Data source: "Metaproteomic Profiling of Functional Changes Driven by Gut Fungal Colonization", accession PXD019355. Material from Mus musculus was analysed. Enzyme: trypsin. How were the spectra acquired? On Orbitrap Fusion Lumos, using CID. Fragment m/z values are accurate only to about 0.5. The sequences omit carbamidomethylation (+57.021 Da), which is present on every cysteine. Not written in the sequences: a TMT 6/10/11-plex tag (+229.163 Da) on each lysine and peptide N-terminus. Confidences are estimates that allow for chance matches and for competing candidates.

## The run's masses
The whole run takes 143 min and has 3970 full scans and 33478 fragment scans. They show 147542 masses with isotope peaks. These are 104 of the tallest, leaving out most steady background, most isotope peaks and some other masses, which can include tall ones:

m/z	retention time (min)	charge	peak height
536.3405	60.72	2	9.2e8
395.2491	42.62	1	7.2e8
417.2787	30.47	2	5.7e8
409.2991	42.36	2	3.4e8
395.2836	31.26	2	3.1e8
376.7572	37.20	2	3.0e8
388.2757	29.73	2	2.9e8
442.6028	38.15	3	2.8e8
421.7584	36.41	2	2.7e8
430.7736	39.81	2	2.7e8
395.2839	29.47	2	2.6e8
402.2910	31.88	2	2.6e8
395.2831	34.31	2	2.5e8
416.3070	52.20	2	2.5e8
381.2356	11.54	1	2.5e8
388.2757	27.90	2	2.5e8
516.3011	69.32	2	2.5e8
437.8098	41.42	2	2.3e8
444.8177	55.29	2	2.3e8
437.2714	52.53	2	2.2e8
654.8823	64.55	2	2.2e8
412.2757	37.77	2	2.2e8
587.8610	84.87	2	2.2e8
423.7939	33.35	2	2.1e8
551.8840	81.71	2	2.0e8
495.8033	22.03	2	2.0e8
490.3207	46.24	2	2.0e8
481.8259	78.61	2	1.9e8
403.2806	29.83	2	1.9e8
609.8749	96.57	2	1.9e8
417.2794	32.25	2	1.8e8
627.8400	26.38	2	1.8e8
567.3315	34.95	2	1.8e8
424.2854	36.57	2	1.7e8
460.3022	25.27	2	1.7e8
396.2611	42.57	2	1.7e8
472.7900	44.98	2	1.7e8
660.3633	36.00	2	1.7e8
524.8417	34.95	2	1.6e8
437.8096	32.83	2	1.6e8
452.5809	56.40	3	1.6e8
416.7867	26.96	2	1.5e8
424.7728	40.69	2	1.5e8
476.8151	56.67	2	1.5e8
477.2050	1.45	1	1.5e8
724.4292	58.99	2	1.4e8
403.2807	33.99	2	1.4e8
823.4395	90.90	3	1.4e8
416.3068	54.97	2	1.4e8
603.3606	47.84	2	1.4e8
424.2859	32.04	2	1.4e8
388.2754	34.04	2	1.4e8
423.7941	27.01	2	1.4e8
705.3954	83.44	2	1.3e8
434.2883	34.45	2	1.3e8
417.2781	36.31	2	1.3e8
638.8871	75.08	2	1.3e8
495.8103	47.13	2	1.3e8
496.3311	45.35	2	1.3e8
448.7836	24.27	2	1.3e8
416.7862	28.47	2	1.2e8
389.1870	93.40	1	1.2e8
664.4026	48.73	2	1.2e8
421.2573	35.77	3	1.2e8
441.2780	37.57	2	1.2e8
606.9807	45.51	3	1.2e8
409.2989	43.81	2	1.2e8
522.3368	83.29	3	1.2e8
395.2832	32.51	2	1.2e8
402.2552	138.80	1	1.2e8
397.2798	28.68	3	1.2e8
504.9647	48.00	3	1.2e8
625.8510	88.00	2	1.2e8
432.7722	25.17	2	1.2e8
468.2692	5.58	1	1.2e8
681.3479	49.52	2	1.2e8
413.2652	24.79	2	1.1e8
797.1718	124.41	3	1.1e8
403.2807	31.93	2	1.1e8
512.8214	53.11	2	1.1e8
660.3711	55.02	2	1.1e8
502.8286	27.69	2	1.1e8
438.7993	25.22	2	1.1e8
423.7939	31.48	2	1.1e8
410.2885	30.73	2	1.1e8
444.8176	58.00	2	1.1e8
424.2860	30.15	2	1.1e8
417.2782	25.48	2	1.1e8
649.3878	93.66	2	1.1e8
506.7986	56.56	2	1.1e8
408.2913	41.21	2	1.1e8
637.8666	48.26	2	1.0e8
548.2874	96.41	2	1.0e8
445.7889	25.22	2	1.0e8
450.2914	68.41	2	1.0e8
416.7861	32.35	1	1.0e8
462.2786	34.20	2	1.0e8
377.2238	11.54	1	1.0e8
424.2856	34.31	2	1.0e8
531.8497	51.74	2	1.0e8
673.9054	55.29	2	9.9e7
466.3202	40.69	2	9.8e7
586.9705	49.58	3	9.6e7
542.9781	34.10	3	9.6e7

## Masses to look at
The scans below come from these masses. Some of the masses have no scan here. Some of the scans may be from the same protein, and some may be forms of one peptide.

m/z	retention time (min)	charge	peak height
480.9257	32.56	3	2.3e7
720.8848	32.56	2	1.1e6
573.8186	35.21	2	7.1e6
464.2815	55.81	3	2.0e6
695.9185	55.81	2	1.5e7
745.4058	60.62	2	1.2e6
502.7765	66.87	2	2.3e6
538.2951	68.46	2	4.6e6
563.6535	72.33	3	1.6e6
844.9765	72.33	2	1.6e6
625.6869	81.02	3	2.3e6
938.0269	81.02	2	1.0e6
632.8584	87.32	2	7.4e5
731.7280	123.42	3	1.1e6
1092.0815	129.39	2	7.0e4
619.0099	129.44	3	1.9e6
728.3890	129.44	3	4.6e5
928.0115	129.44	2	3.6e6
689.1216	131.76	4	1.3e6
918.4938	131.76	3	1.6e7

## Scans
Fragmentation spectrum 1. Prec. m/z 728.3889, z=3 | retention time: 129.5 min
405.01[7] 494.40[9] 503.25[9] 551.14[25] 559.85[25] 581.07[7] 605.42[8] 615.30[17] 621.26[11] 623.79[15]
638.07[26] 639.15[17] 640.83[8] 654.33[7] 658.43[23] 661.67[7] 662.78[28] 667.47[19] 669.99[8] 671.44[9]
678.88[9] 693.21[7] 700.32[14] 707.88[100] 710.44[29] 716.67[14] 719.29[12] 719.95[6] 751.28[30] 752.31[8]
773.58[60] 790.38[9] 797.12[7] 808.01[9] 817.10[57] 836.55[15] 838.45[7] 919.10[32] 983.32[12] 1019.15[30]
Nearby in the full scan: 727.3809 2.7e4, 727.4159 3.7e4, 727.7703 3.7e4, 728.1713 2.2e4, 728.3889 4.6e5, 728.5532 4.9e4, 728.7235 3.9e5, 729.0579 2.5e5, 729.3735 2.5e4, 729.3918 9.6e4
What it could be: {"YGVQLSQIQSVISGFEAQ": "90%"}
Assignments:
405.01[7](?) 494.40[9](?) 503.25[9](?) 551.14[25](y5) 559.85[25](?) 581.07[7](?) 605.42[8](?) 615.30[17](?) 621.26[11](y6-NH3) 623.79[15](b9^2+)
638.07[26](y6) 639.15[17](?) 640.83[8](?) 654.33[7](?) 658.43[23](b10-H2O^2+) 661.67[7](?) 662.78[28](?) 667.47[19](b10^2+) 669.99[8](?) 671.44[9](?)
678.88[9](?) 693.21[7](?) 700.32[14](?) 707.88[100](b11-H2O^2+) 710.44[29](?) 716.67[14](?) 719.29[12](?) 719.95[6](?) 751.28[30](y7) 752.31[8](y7 iso1)
773.58[60](b12^2+) 790.38[9](b5) 797.12[7](?) 808.01[9](b13-H2O^2+) 817.10[57](b13^2+) 836.55[15](b14-H2O^2+) 838.45[7](?) 919.10[32](b15^2+) 983.32[12](b16^2+) 1019.15[30](b17^2+)

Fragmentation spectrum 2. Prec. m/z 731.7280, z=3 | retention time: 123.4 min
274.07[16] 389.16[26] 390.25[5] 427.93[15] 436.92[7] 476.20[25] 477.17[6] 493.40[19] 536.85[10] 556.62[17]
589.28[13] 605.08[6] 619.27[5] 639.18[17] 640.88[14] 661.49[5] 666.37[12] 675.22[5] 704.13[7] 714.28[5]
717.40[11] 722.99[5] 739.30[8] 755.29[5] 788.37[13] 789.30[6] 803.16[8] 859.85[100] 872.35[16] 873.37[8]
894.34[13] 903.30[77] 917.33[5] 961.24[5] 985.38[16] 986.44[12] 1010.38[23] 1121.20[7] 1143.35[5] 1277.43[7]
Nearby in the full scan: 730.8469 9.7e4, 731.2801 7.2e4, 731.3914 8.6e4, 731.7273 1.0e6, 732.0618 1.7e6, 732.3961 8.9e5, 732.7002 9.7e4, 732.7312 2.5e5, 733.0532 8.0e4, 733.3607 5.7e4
What it could be: {"SQIQSVISGFEAQLSDVR": "99%"}
Assignments:
274.07[16](y2) 389.16[26](y3) 390.25[5](y3 iso1) 427.93[15](?) 436.92[7](?) 476.20[25](y4) 477.17[6](y4 iso1) 493.40[19](b7^2+) 536.85[10](b8^2+) 556.62[17](?)
589.28[13](y5) 605.08[6](y11^2+) 619.27[5](?) 639.18[17](b10^2+) 640.88[14](?) 661.49[5](y12^2+) 666.37[12](?) 675.22[5](?) 704.13[7](?) 714.28[5](?)
717.40[11](y6) 722.99[5](?) 739.30[8](?) 755.29[5](b5-H2O) 788.37[13](y7) 789.30[6](y7 iso1) 803.16[8](b13^2+) 859.85[100](b14^2+) 872.35[16](b6) 873.37[8](b6 iso1)
894.34[13](?) 903.30[77](b15^2+) 917.33[5](y8) 961.24[5](?) 985.38[16](?) 986.44[12](?) 1010.38[23](b17^2+) 1121.20[7](?) 1143.35[5](?) 1277.43[7](?)

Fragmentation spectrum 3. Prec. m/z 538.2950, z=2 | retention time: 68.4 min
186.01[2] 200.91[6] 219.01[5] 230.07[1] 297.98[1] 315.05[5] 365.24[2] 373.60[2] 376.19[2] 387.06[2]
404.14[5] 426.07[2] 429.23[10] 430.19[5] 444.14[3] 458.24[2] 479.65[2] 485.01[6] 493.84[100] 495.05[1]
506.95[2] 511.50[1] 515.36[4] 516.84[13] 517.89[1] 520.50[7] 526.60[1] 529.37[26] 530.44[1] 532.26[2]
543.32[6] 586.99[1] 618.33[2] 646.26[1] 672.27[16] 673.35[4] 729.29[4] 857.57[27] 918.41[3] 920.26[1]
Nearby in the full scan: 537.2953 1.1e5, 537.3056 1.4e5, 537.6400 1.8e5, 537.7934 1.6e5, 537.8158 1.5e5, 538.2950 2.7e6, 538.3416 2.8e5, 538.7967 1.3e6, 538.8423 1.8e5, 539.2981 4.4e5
What it could be: {"SLLEGQEA": "99%"}
Assignments:
186.01[2](?) 200.91[6](?) 219.01[5](y2) 230.07[1](?) 297.98[1](?) 315.05[5](?) 365.24[2](?) 373.60[2](?) 376.19[2](?) 387.06[2](y4-NH3)
404.14[5](y4) 426.07[2](?) 429.23[10](?) 430.19[5](b2) 444.14[3](?) 458.24[2](?) 479.65[2](?) 485.01[6](?) 493.84[100](?) 495.05[1](?)
506.95[2](?) 511.50[1](?) 515.36[4](a3) 516.84[13](?) 517.89[1](?) 520.50[7](?) 526.60[1](?) 529.37[26](parent-H2O^2+) 530.44[1](?) 532.26[2](?)
543.32[6](b3) 586.99[1](?) 618.33[2](?) 646.26[1](?) 672.27[16](b4) 673.35[4](b4 iso1) 729.29[4](b5) 857.57[27](b6) 918.41[3](?) 920.26[1](?)

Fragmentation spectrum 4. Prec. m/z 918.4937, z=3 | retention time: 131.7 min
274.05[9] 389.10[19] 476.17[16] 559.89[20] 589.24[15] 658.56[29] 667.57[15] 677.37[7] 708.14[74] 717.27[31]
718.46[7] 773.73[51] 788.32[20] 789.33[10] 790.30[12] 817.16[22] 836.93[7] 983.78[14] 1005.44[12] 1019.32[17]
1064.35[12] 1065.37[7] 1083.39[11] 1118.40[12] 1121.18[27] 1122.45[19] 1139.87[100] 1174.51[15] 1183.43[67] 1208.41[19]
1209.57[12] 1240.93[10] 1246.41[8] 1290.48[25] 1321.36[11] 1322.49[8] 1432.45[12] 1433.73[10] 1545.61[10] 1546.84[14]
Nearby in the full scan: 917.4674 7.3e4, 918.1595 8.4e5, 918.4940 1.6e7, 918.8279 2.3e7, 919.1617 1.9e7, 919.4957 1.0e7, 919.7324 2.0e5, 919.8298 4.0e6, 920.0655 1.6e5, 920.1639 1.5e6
Against scan 2, this peptide measures about 560.30 Da heavier. Shared peaks include that scan's y2, y3, y4, y5, y6 and y7. Moved by the same mass, divided by the ion's charge: scan 2's b7^2+ to 773.73 (b12^2+ here), b8^2+ to 817.16 (b13^2+ here), b13^2+ to 1083.39 (b18^2+ here), b14^2+ to 1139.87 (b19^2+ here), b15^2+ to 1183.43 (b20^2+ here).
What it could be: {"YGVQLSQIQSVISGFEAQLSDVR": "99%"}
Assignments:
274.05[9](y2) 389.10[19](y3) 476.17[16](y4) 559.89[20](b8^2+) 589.24[15](y5) 658.56[29](?) 667.57[15](?) 677.37[7](b4) 708.14[74](b11-H2O^2+) 717.27[31](y6)
718.46[7](y6 iso1) 773.73[51](b12^2+) 788.32[20](y7) 789.33[10](y7 iso1) 790.30[12](b5) 817.16[22](b13^2+) 836.93[7](?) 983.78[14](b16^2+) 1005.44[12](b7) 1019.32[17](b17^2+)
1064.35[12](y9) 1065.37[7](y9 iso1) 1083.39[11](b18^2+) 1118.40[12](b8) 1121.18[27](?) 1122.45[19](?) 1139.87[100](b19^2+) 1174.51[15](b20-H2O^2+ or b20-NH3^2+) 1183.43[67](b20^2+) 1208.41[19](y11)
1209.57[12](y11 iso1) 1240.93[10](b21^2+) 1246.41[8](b9) 1290.48[25](b22^2+) 1321.36[11](?) 1322.49[8](?) 1432.45[12](?) 1433.73[10](?) 1545.61[10](b12) 1546.84[14](?)

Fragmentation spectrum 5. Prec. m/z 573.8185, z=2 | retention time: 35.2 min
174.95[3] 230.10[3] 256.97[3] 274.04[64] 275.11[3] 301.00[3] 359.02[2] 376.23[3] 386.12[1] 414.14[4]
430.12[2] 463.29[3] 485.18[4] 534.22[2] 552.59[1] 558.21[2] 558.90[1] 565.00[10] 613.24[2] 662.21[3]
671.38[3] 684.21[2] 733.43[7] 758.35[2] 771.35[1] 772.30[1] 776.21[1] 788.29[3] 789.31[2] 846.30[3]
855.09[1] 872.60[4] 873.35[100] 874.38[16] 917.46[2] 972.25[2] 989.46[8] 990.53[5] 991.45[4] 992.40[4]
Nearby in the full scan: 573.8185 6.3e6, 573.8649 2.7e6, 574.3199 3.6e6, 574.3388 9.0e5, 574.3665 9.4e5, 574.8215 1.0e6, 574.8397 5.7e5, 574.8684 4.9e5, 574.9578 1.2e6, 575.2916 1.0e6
What it could be: {"EAQLSDVR": "99%"}
Assignments:
174.95[3](y1) 230.10[3](?) 256.97[3](y2-NH3) 274.04[64](y2) 275.11[3](?) 301.00[3](?) 359.02[2](?) 376.23[3](?) 386.12[1](?) 414.14[4](?)
430.12[2](b2) 463.29[3](?) 485.18[4](?) 534.22[2](?) 552.59[1](?) 558.21[2](b3) 558.90[1](?) 565.00[10](parent-H2O^2+) 613.24[2](?) 662.21[3](?)
671.38[3](b4) 684.21[2](?) 733.43[7](?) 758.35[2](b5) 771.35[1](?) 772.30[1](?) 776.21[1](?) 788.29[3](y7) 789.31[2](y7 iso1) 846.30[3](?)
855.09[1](?) 872.60[4](?) 873.35[100](b6) 874.38[16](b6 iso1) 917.46[2](?) 972.25[2](b7) 989.46[8](?) 990.53[5](?) 991.45[4](?) 992.40[4](?)

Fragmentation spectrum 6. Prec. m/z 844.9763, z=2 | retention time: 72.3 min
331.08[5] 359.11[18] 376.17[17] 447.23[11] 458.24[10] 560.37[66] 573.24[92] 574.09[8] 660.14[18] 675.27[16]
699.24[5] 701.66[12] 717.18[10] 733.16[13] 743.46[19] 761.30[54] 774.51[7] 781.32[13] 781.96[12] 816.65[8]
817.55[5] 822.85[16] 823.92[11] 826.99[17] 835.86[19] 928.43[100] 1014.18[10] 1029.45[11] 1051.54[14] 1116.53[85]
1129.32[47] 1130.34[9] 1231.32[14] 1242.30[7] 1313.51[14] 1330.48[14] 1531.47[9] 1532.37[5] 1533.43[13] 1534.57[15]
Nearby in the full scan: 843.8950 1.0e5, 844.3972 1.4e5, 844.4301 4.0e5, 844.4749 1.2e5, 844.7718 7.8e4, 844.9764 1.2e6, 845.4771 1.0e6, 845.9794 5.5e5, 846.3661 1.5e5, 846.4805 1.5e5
What it could be: {"EVDSTPGVDLAK": "99%"}
Assignments:
331.08[5](a1) 359.11[18](b1) 376.17[17](y1) 447.23[11](y2) 458.24[10](b2) 560.37[66](y3) 573.24[92](b3) 574.09[8](b3 iso1) 660.14[18](b4) 675.27[16](y4)
699.24[5](?) 701.66[12](?) 717.18[10](?) 733.16[13](?) 743.46[19](?) 761.30[54](b5) 774.51[7](y5) 781.32[13](?) 781.96[12](?) 816.65[8](?)
817.55[5](?) 822.85[16](?) 823.92[11](?) 826.99[17](?) 835.86[19](parent-H2O^2+) 928.43[100](y7) 1014.18[10](?) 1029.45[11](y8) 1051.54[14](?) 1116.53[85](y9)
1129.32[47](b9) 1130.34[9](b9 iso1) 1231.32[14](?) 1242.30[7](?) 1313.51[14](b11) 1330.48[14](y11) 1531.47[9](?) 1532.37[5](?) 1533.43[13](?) 1534.57[15](?)

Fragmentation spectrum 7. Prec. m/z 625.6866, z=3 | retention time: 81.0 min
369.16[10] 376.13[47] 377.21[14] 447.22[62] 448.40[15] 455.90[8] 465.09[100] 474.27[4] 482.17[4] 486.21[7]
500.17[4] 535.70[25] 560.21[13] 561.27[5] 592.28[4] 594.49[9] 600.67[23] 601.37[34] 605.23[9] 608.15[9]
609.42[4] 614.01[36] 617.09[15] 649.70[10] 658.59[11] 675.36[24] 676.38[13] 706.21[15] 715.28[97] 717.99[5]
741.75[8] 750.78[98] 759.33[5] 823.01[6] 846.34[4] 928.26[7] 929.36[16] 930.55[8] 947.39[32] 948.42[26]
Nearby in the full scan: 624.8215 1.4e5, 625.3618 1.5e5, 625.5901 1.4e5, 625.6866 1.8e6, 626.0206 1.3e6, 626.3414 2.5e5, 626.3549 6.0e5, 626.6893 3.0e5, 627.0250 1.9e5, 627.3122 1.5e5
Against scan 6, this peptide measures about 186.10 Da heavier. The peaks in common include that scan's y1, y2, y3 and y4. Moved by the same mass: that scan's b3 to 759.33 (b5 here), b4 to 846.34 (b6 here), b5 to 947.39 (b7 here).
What it could be: {"SVEVDSTPGVDLAK": "99%"}
Assignments:
369.16[10](?) 376.13[47](y1) 377.21[14](y1 iso1) 447.22[62](y2) 448.40[15](y2 iso1) 455.90[8](?) 465.09[100](y7^2+ or b7-H2O^2+) 474.27[4](b7^2+) 482.17[4](?) 486.21[7](?)
500.17[4](?) 535.70[25](?) 560.21[13](y3) 561.27[5](y3 iso1) 592.28[4](?) 594.49[9](?) 600.67[23](b10^2+) 601.37[34](?) 605.23[9](?) 608.15[9](?)
609.42[4](?) 614.01[36](?) 617.09[15](?) 649.70[10](?) 658.59[11](b11^2+) 675.36[24](y4) 676.38[13](y4 iso1) 706.21[15](?) 715.28[97](b12^2+) 717.99[5](?)
741.75[8](?) 750.78[98](b13^2+) 759.33[5](b5) 823.01[6](?) 846.34[4](b6) 928.26[7](?) 929.36[16](b7-H2O) 930.55[8](b7-H2O iso1) 947.39[32](b7) 948.42[26](?)

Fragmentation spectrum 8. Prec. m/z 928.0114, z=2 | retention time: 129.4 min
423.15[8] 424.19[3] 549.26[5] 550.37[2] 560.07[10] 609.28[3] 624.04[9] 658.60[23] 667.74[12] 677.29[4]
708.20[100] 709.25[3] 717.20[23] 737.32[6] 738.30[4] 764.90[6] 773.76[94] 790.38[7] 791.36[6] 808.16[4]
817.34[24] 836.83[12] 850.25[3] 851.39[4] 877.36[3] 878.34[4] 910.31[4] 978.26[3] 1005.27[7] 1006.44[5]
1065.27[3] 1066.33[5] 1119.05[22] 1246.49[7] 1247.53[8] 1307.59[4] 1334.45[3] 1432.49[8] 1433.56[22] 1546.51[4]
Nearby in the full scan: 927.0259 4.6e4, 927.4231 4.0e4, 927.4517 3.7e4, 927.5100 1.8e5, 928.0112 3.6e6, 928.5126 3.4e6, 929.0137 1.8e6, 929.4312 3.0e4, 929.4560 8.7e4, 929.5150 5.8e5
Compared with scan 4, the neutral mass is about 898.45 Da lighter. Recurring here: scan 4's b4, b5 and b9.
What it could be: {"YGVQLSQIQSVISGF": "99%"}
Assignments:
423.15[8](y4) 424.19[3](y4 iso1) 549.26[5](b3) 550.37[2](?) 560.07[10](?) 609.28[3](y6) 624.04[9](?) 658.60[23](?) 667.74[12](?) 677.29[4](b4)
708.20[100](?) 709.25[3](?) 717.20[23](?) 737.32[6](y7) 738.30[4](?) 764.90[6](?) 773.76[94](?) 790.38[7](b5) 791.36[6](?) 808.16[4](?)
817.34[24](?) 836.83[12](?) 850.25[3](y8) 851.39[4](?) 877.36[3](b6) 878.34[4](?) 910.31[4](?) 978.26[3](y9) 1005.27[7](?) 1006.44[5](?)
1065.27[3](?) 1066.33[5](?) 1119.05[22](?) 1246.49[7](b9) 1247.53[8](?) 1307.59[4](?) 1334.45[3](?) 1432.49[8](?) 1433.56[22](?) 1546.51[4](?)

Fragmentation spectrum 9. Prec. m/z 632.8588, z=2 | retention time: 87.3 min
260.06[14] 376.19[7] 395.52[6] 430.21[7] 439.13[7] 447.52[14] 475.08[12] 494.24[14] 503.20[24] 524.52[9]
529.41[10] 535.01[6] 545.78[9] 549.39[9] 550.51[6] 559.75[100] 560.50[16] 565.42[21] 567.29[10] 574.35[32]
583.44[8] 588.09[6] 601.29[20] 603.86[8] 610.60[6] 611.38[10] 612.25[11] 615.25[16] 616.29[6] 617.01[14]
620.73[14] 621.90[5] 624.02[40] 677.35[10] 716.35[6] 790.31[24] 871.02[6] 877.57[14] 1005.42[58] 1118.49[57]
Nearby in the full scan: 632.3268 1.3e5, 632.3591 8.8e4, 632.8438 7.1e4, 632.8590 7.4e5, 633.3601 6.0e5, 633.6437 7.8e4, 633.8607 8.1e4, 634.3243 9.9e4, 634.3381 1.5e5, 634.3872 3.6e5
Against scan 8, the neutral mass is about 590.31 Da lighter. The peaks in common include scan 8's b3, b4, b5 and b6. Shifted by that mass: scan 8's y8 to 260.06 (y2 here).
What it could be: {"YGVQLSQIQ": "99%"}
Assignments:
260.06[14](y2) 376.19[7](?) 395.52[6](?) 430.21[7](?) 439.13[7](?) 447.52[14](?) 475.08[12](y4) 494.24[14](?) 503.20[24](?) 524.52[9](?)
529.41[10](?) 535.01[6](?) 545.78[9](?) 549.39[9](b3) 550.51[6](?) 559.75[100](?) 560.50[16](?) 565.42[21](?) 567.29[10](?) 574.35[32](?)
583.44[8](?) 588.09[6](y5) 601.29[20](?) 603.86[8](?) 610.60[6](?) 611.38[10](?) 612.25[11](?) 615.25[16](?) 616.29[6](?) 617.01[14](?)
620.73[14](?) 621.90[5](?) 624.02[40](parent-H2O^2+) 677.35[10](b4) 716.35[6](y6) 790.31[24](b5) 871.02[6](?) 877.57[14](b6) 1005.42[58](b7) 1118.49[57](b8)

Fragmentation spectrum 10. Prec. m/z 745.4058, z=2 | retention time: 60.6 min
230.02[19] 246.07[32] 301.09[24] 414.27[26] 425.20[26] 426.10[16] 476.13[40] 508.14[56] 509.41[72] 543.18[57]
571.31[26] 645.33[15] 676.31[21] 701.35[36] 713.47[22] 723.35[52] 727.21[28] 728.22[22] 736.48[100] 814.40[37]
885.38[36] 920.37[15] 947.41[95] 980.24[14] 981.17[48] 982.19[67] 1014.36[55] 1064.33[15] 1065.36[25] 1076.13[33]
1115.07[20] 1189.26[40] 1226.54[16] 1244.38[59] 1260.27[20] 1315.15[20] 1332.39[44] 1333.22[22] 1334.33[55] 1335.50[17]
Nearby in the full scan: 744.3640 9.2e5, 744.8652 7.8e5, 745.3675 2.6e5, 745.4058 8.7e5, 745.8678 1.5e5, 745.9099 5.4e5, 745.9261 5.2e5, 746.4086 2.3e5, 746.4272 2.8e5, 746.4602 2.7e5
What it could be: {"ALEGTLAETEAR": "99%"}
Assignments:
230.02[19](?) 246.07[32](y2) 301.09[24](b1) 414.27[26](b2) 425.20[26](?) 426.10[16](?) 476.13[40](y4) 508.14[56](?) 509.41[72](?) 543.18[57](b3)
571.31[26](?) 645.33[15](?) 676.31[21](y6) 701.35[36](b5) 713.47[22](?) 723.35[52](?) 727.21[28](?) 728.22[22](?) 736.48[100](parent-H2O^2+) 814.40[37](b6)
885.38[36](b7) 920.37[15](?) 947.41[95](y9) 980.24[14](?) 981.17[48](?) 982.19[67](?) 1014.36[55](b8) 1064.33[15](?) 1065.36[25](?) 1076.13[33](?)
1115.07[20](?) 1189.26[40](?) 1226.54[16](b10-H2O) 1244.38[59](?) 1260.27[20](?) 1315.15[20](?) 1332.39[44](?) 1333.22[22](?) 1334.33[55](?) 1335.50[17](?)

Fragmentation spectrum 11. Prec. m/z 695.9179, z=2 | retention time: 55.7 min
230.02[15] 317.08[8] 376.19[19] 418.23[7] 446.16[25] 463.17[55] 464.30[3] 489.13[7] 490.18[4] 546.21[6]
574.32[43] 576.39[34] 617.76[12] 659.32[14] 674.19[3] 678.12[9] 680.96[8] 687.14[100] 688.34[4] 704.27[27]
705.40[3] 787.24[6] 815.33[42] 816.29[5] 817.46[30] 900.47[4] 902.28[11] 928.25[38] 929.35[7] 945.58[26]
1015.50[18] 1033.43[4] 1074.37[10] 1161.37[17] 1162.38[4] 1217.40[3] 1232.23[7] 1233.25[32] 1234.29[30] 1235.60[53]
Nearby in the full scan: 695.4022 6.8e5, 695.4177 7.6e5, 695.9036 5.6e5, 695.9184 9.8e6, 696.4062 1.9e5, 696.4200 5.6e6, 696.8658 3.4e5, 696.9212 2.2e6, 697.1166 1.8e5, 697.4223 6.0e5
What it could be: {"SEQIQISK": "99%"}
Assignments:
230.02[15](?) 317.08[8](b1) 376.19[19](y1) 418.23[7](a2) 446.16[25](b2) 463.17[55](y2) 464.30[3](y2 iso1) 489.13[7](?) 490.18[4](?) 546.21[6](a3)
574.32[43](b3) 576.39[34](y3) 617.76[12](?) 659.32[14](a4) 674.19[3](?) 678.12[9](?) 680.96[8](?) 687.14[100](parent-H2O^2+) 688.34[4](?) 704.27[27](y4)
705.40[3](y4 iso1) 787.24[6](a5) 815.33[42](b5) 816.29[5](b5 iso1) 817.46[30](y5) 900.47[4](a6) 902.28[11](?) 928.25[38](b6) 929.35[7](b6 iso1) 945.58[26](y6)
1015.50[18](b7) 1033.43[4](?) 1074.37[10](y7) 1161.37[17](?) 1162.38[4](?) 1217.40[3](?) 1232.23[7](?) 1233.25[32](?) 1234.29[30](?) 1235.60[53](?)

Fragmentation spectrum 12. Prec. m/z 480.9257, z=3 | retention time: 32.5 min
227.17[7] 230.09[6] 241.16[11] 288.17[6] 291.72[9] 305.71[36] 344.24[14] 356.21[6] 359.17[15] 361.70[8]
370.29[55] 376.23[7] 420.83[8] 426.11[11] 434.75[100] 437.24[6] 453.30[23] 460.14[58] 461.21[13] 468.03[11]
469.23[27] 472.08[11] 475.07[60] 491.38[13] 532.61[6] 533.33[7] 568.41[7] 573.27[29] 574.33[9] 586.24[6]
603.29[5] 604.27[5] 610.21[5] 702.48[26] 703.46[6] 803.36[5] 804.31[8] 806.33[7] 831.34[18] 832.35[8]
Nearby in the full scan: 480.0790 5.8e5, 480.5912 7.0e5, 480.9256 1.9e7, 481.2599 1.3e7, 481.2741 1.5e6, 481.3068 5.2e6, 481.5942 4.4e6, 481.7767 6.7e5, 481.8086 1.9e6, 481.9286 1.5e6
What it could be: {"NHEEEITALR": "99%"}
Assignments:
227.17[7](?) 230.09[6](?) 241.16[11](b2^2+) 288.17[6](y2) 291.72[9](?) 305.71[36](b3^2+) 344.24[14](b1) 356.21[6](?) 359.17[15](y3) 361.70[8](?)
370.29[55](b4^2+) 376.23[7](?) 420.83[8](?) 426.11[11](b5-NH3^2+ or b5-H2O^2+) 434.75[100](b5^2+) 437.24[6](?) 453.30[23](a2) 460.14[58](y4) 461.21[13](y4 iso1) 468.03[11](?)
469.23[27](?) 472.08[11](?) 475.07[60](parent-H2O^3+) 491.38[13](b6^2+) 532.61[6](?) 533.33[7](?) 568.41[7](?) 573.27[29](y5) 574.33[9](y5 iso1) 586.24[6](?)
603.29[5](?) 604.27[5](?) 610.21[5](b3) 702.48[26](y6) 703.46[6](y6 iso1) 803.36[5](?) 804.31[8](?) 806.33[7](?) 831.34[18](y7) 832.35[8](y7 iso1)

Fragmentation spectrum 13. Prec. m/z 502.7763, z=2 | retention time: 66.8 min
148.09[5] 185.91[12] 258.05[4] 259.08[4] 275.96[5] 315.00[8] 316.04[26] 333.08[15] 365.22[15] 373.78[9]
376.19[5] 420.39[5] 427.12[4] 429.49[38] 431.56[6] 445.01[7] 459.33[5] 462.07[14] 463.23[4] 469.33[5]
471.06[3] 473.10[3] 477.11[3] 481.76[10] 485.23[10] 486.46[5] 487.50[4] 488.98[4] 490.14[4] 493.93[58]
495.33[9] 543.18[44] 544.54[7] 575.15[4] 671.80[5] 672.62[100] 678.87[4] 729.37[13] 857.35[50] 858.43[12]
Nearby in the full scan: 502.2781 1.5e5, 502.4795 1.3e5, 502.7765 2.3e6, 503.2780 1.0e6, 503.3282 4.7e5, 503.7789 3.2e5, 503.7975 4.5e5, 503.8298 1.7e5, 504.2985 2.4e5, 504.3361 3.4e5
Compared with scan 3, this peptide measures about 71.04 Da lighter. Shared peaks include scan 3's b3, b4, b5 and b6. Moved by the same mass: scan 3's y2 to 148.09 (y1 here), y4 to 333.08 (y3 here).
What it could be: {"SLLEGQE": "99%"}
Assignments:
148.09[5](y1) 185.91[12](?) 258.05[4](y2-H2O) 259.08[4](?) 275.96[5](y2) 315.00[8](y3-H2O) 316.04[26](y3-NH3) 333.08[15](y3) 365.22[15](?) 373.78[9](?)
376.19[5](?) 420.39[5](?) 427.12[4](?) 429.49[38](?) 431.56[6](?) 445.01[7](y4-NH3) 459.33[5](?) 462.07[14](y4) 463.23[4](y4 iso1) 469.33[5](?)
471.06[3](?) 473.10[3](?) 477.11[3](?) 481.76[10](?) 485.23[10](?) 486.46[5](?) 487.50[4](?) 488.98[4](?) 490.14[4](?) 493.93[58](parent-H2O^2+)
495.33[9](?) 543.18[44](b3) 544.54[7](?) 575.15[4](y5) 671.80[5](?) 672.62[100](b4) 678.87[4](?) 729.37[13](b5) 857.35[50](b6) 858.43[12](b6 iso1)

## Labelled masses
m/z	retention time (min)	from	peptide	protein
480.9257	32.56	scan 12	NHEEEITALR	Krt19 (or a close relative)
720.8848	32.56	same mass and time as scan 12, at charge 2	NHEEEITALR	Krt19 (or a close relative)
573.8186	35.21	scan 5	EAQLSDVR	Krt19 (or a close relative)
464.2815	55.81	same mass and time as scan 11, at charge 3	SEQIQISK	Krt19 (or a close relative)
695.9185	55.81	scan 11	SEQIQISK	Krt19 (or a close relative)
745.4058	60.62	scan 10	ALEGTLAETEAR	Krt19 (or a close relative)
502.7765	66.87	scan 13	SLLEGQE	Krt19 (or a close relative)
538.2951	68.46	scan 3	SLLEGQEA	Krt19 (or a close relative)
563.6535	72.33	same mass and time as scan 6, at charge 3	EVDSTPGVDLAK	Krt19 (or a close relative)
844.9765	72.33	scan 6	EVDSTPGVDLAK	Krt19 (or a close relative)
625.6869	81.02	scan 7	SVEVDSTPGVDLAK	Krt19 (or a close relative)
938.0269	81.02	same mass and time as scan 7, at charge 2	SVEVDSTPGVDLAK	Krt19 (or a close relative)
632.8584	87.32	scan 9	YGVQLSQIQ	Krt19 (or a close relative)
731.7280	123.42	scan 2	SQIQSVISGFEAQLSDVR	Krt19 (or a close relative)
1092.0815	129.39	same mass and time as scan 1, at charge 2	YGVQLSQIQSVISGFEAQ	Krt19 (or a close relative)
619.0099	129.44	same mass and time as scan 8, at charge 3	YGVQLSQIQSVISGF	Krt19 (or a close relative)
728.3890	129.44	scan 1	YGVQLSQIQSVISGFEAQ	Krt19 (or a close relative)
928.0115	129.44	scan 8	YGVQLSQIQSVISGF	Krt19 (or a close relative)
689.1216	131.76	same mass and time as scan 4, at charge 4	YGVQLSQIQSVISGFEAQLSDVR	Krt19 (or a close relative)
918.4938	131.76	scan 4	YGVQLSQIQSVISGFEAQLSDVR	Krt19 (or a close relative)

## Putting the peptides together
- Scans 1, 2, 3, 4, 5, 6, 7, 8, 9, 10, 11, 12 and 13: 13 peptides of Keratin, type I cytoskeletal 19 (Krt19, P19001). These scans cover residues 220-229, 237-250, 289-296, 322-356 and 385-392 of its 403 residues.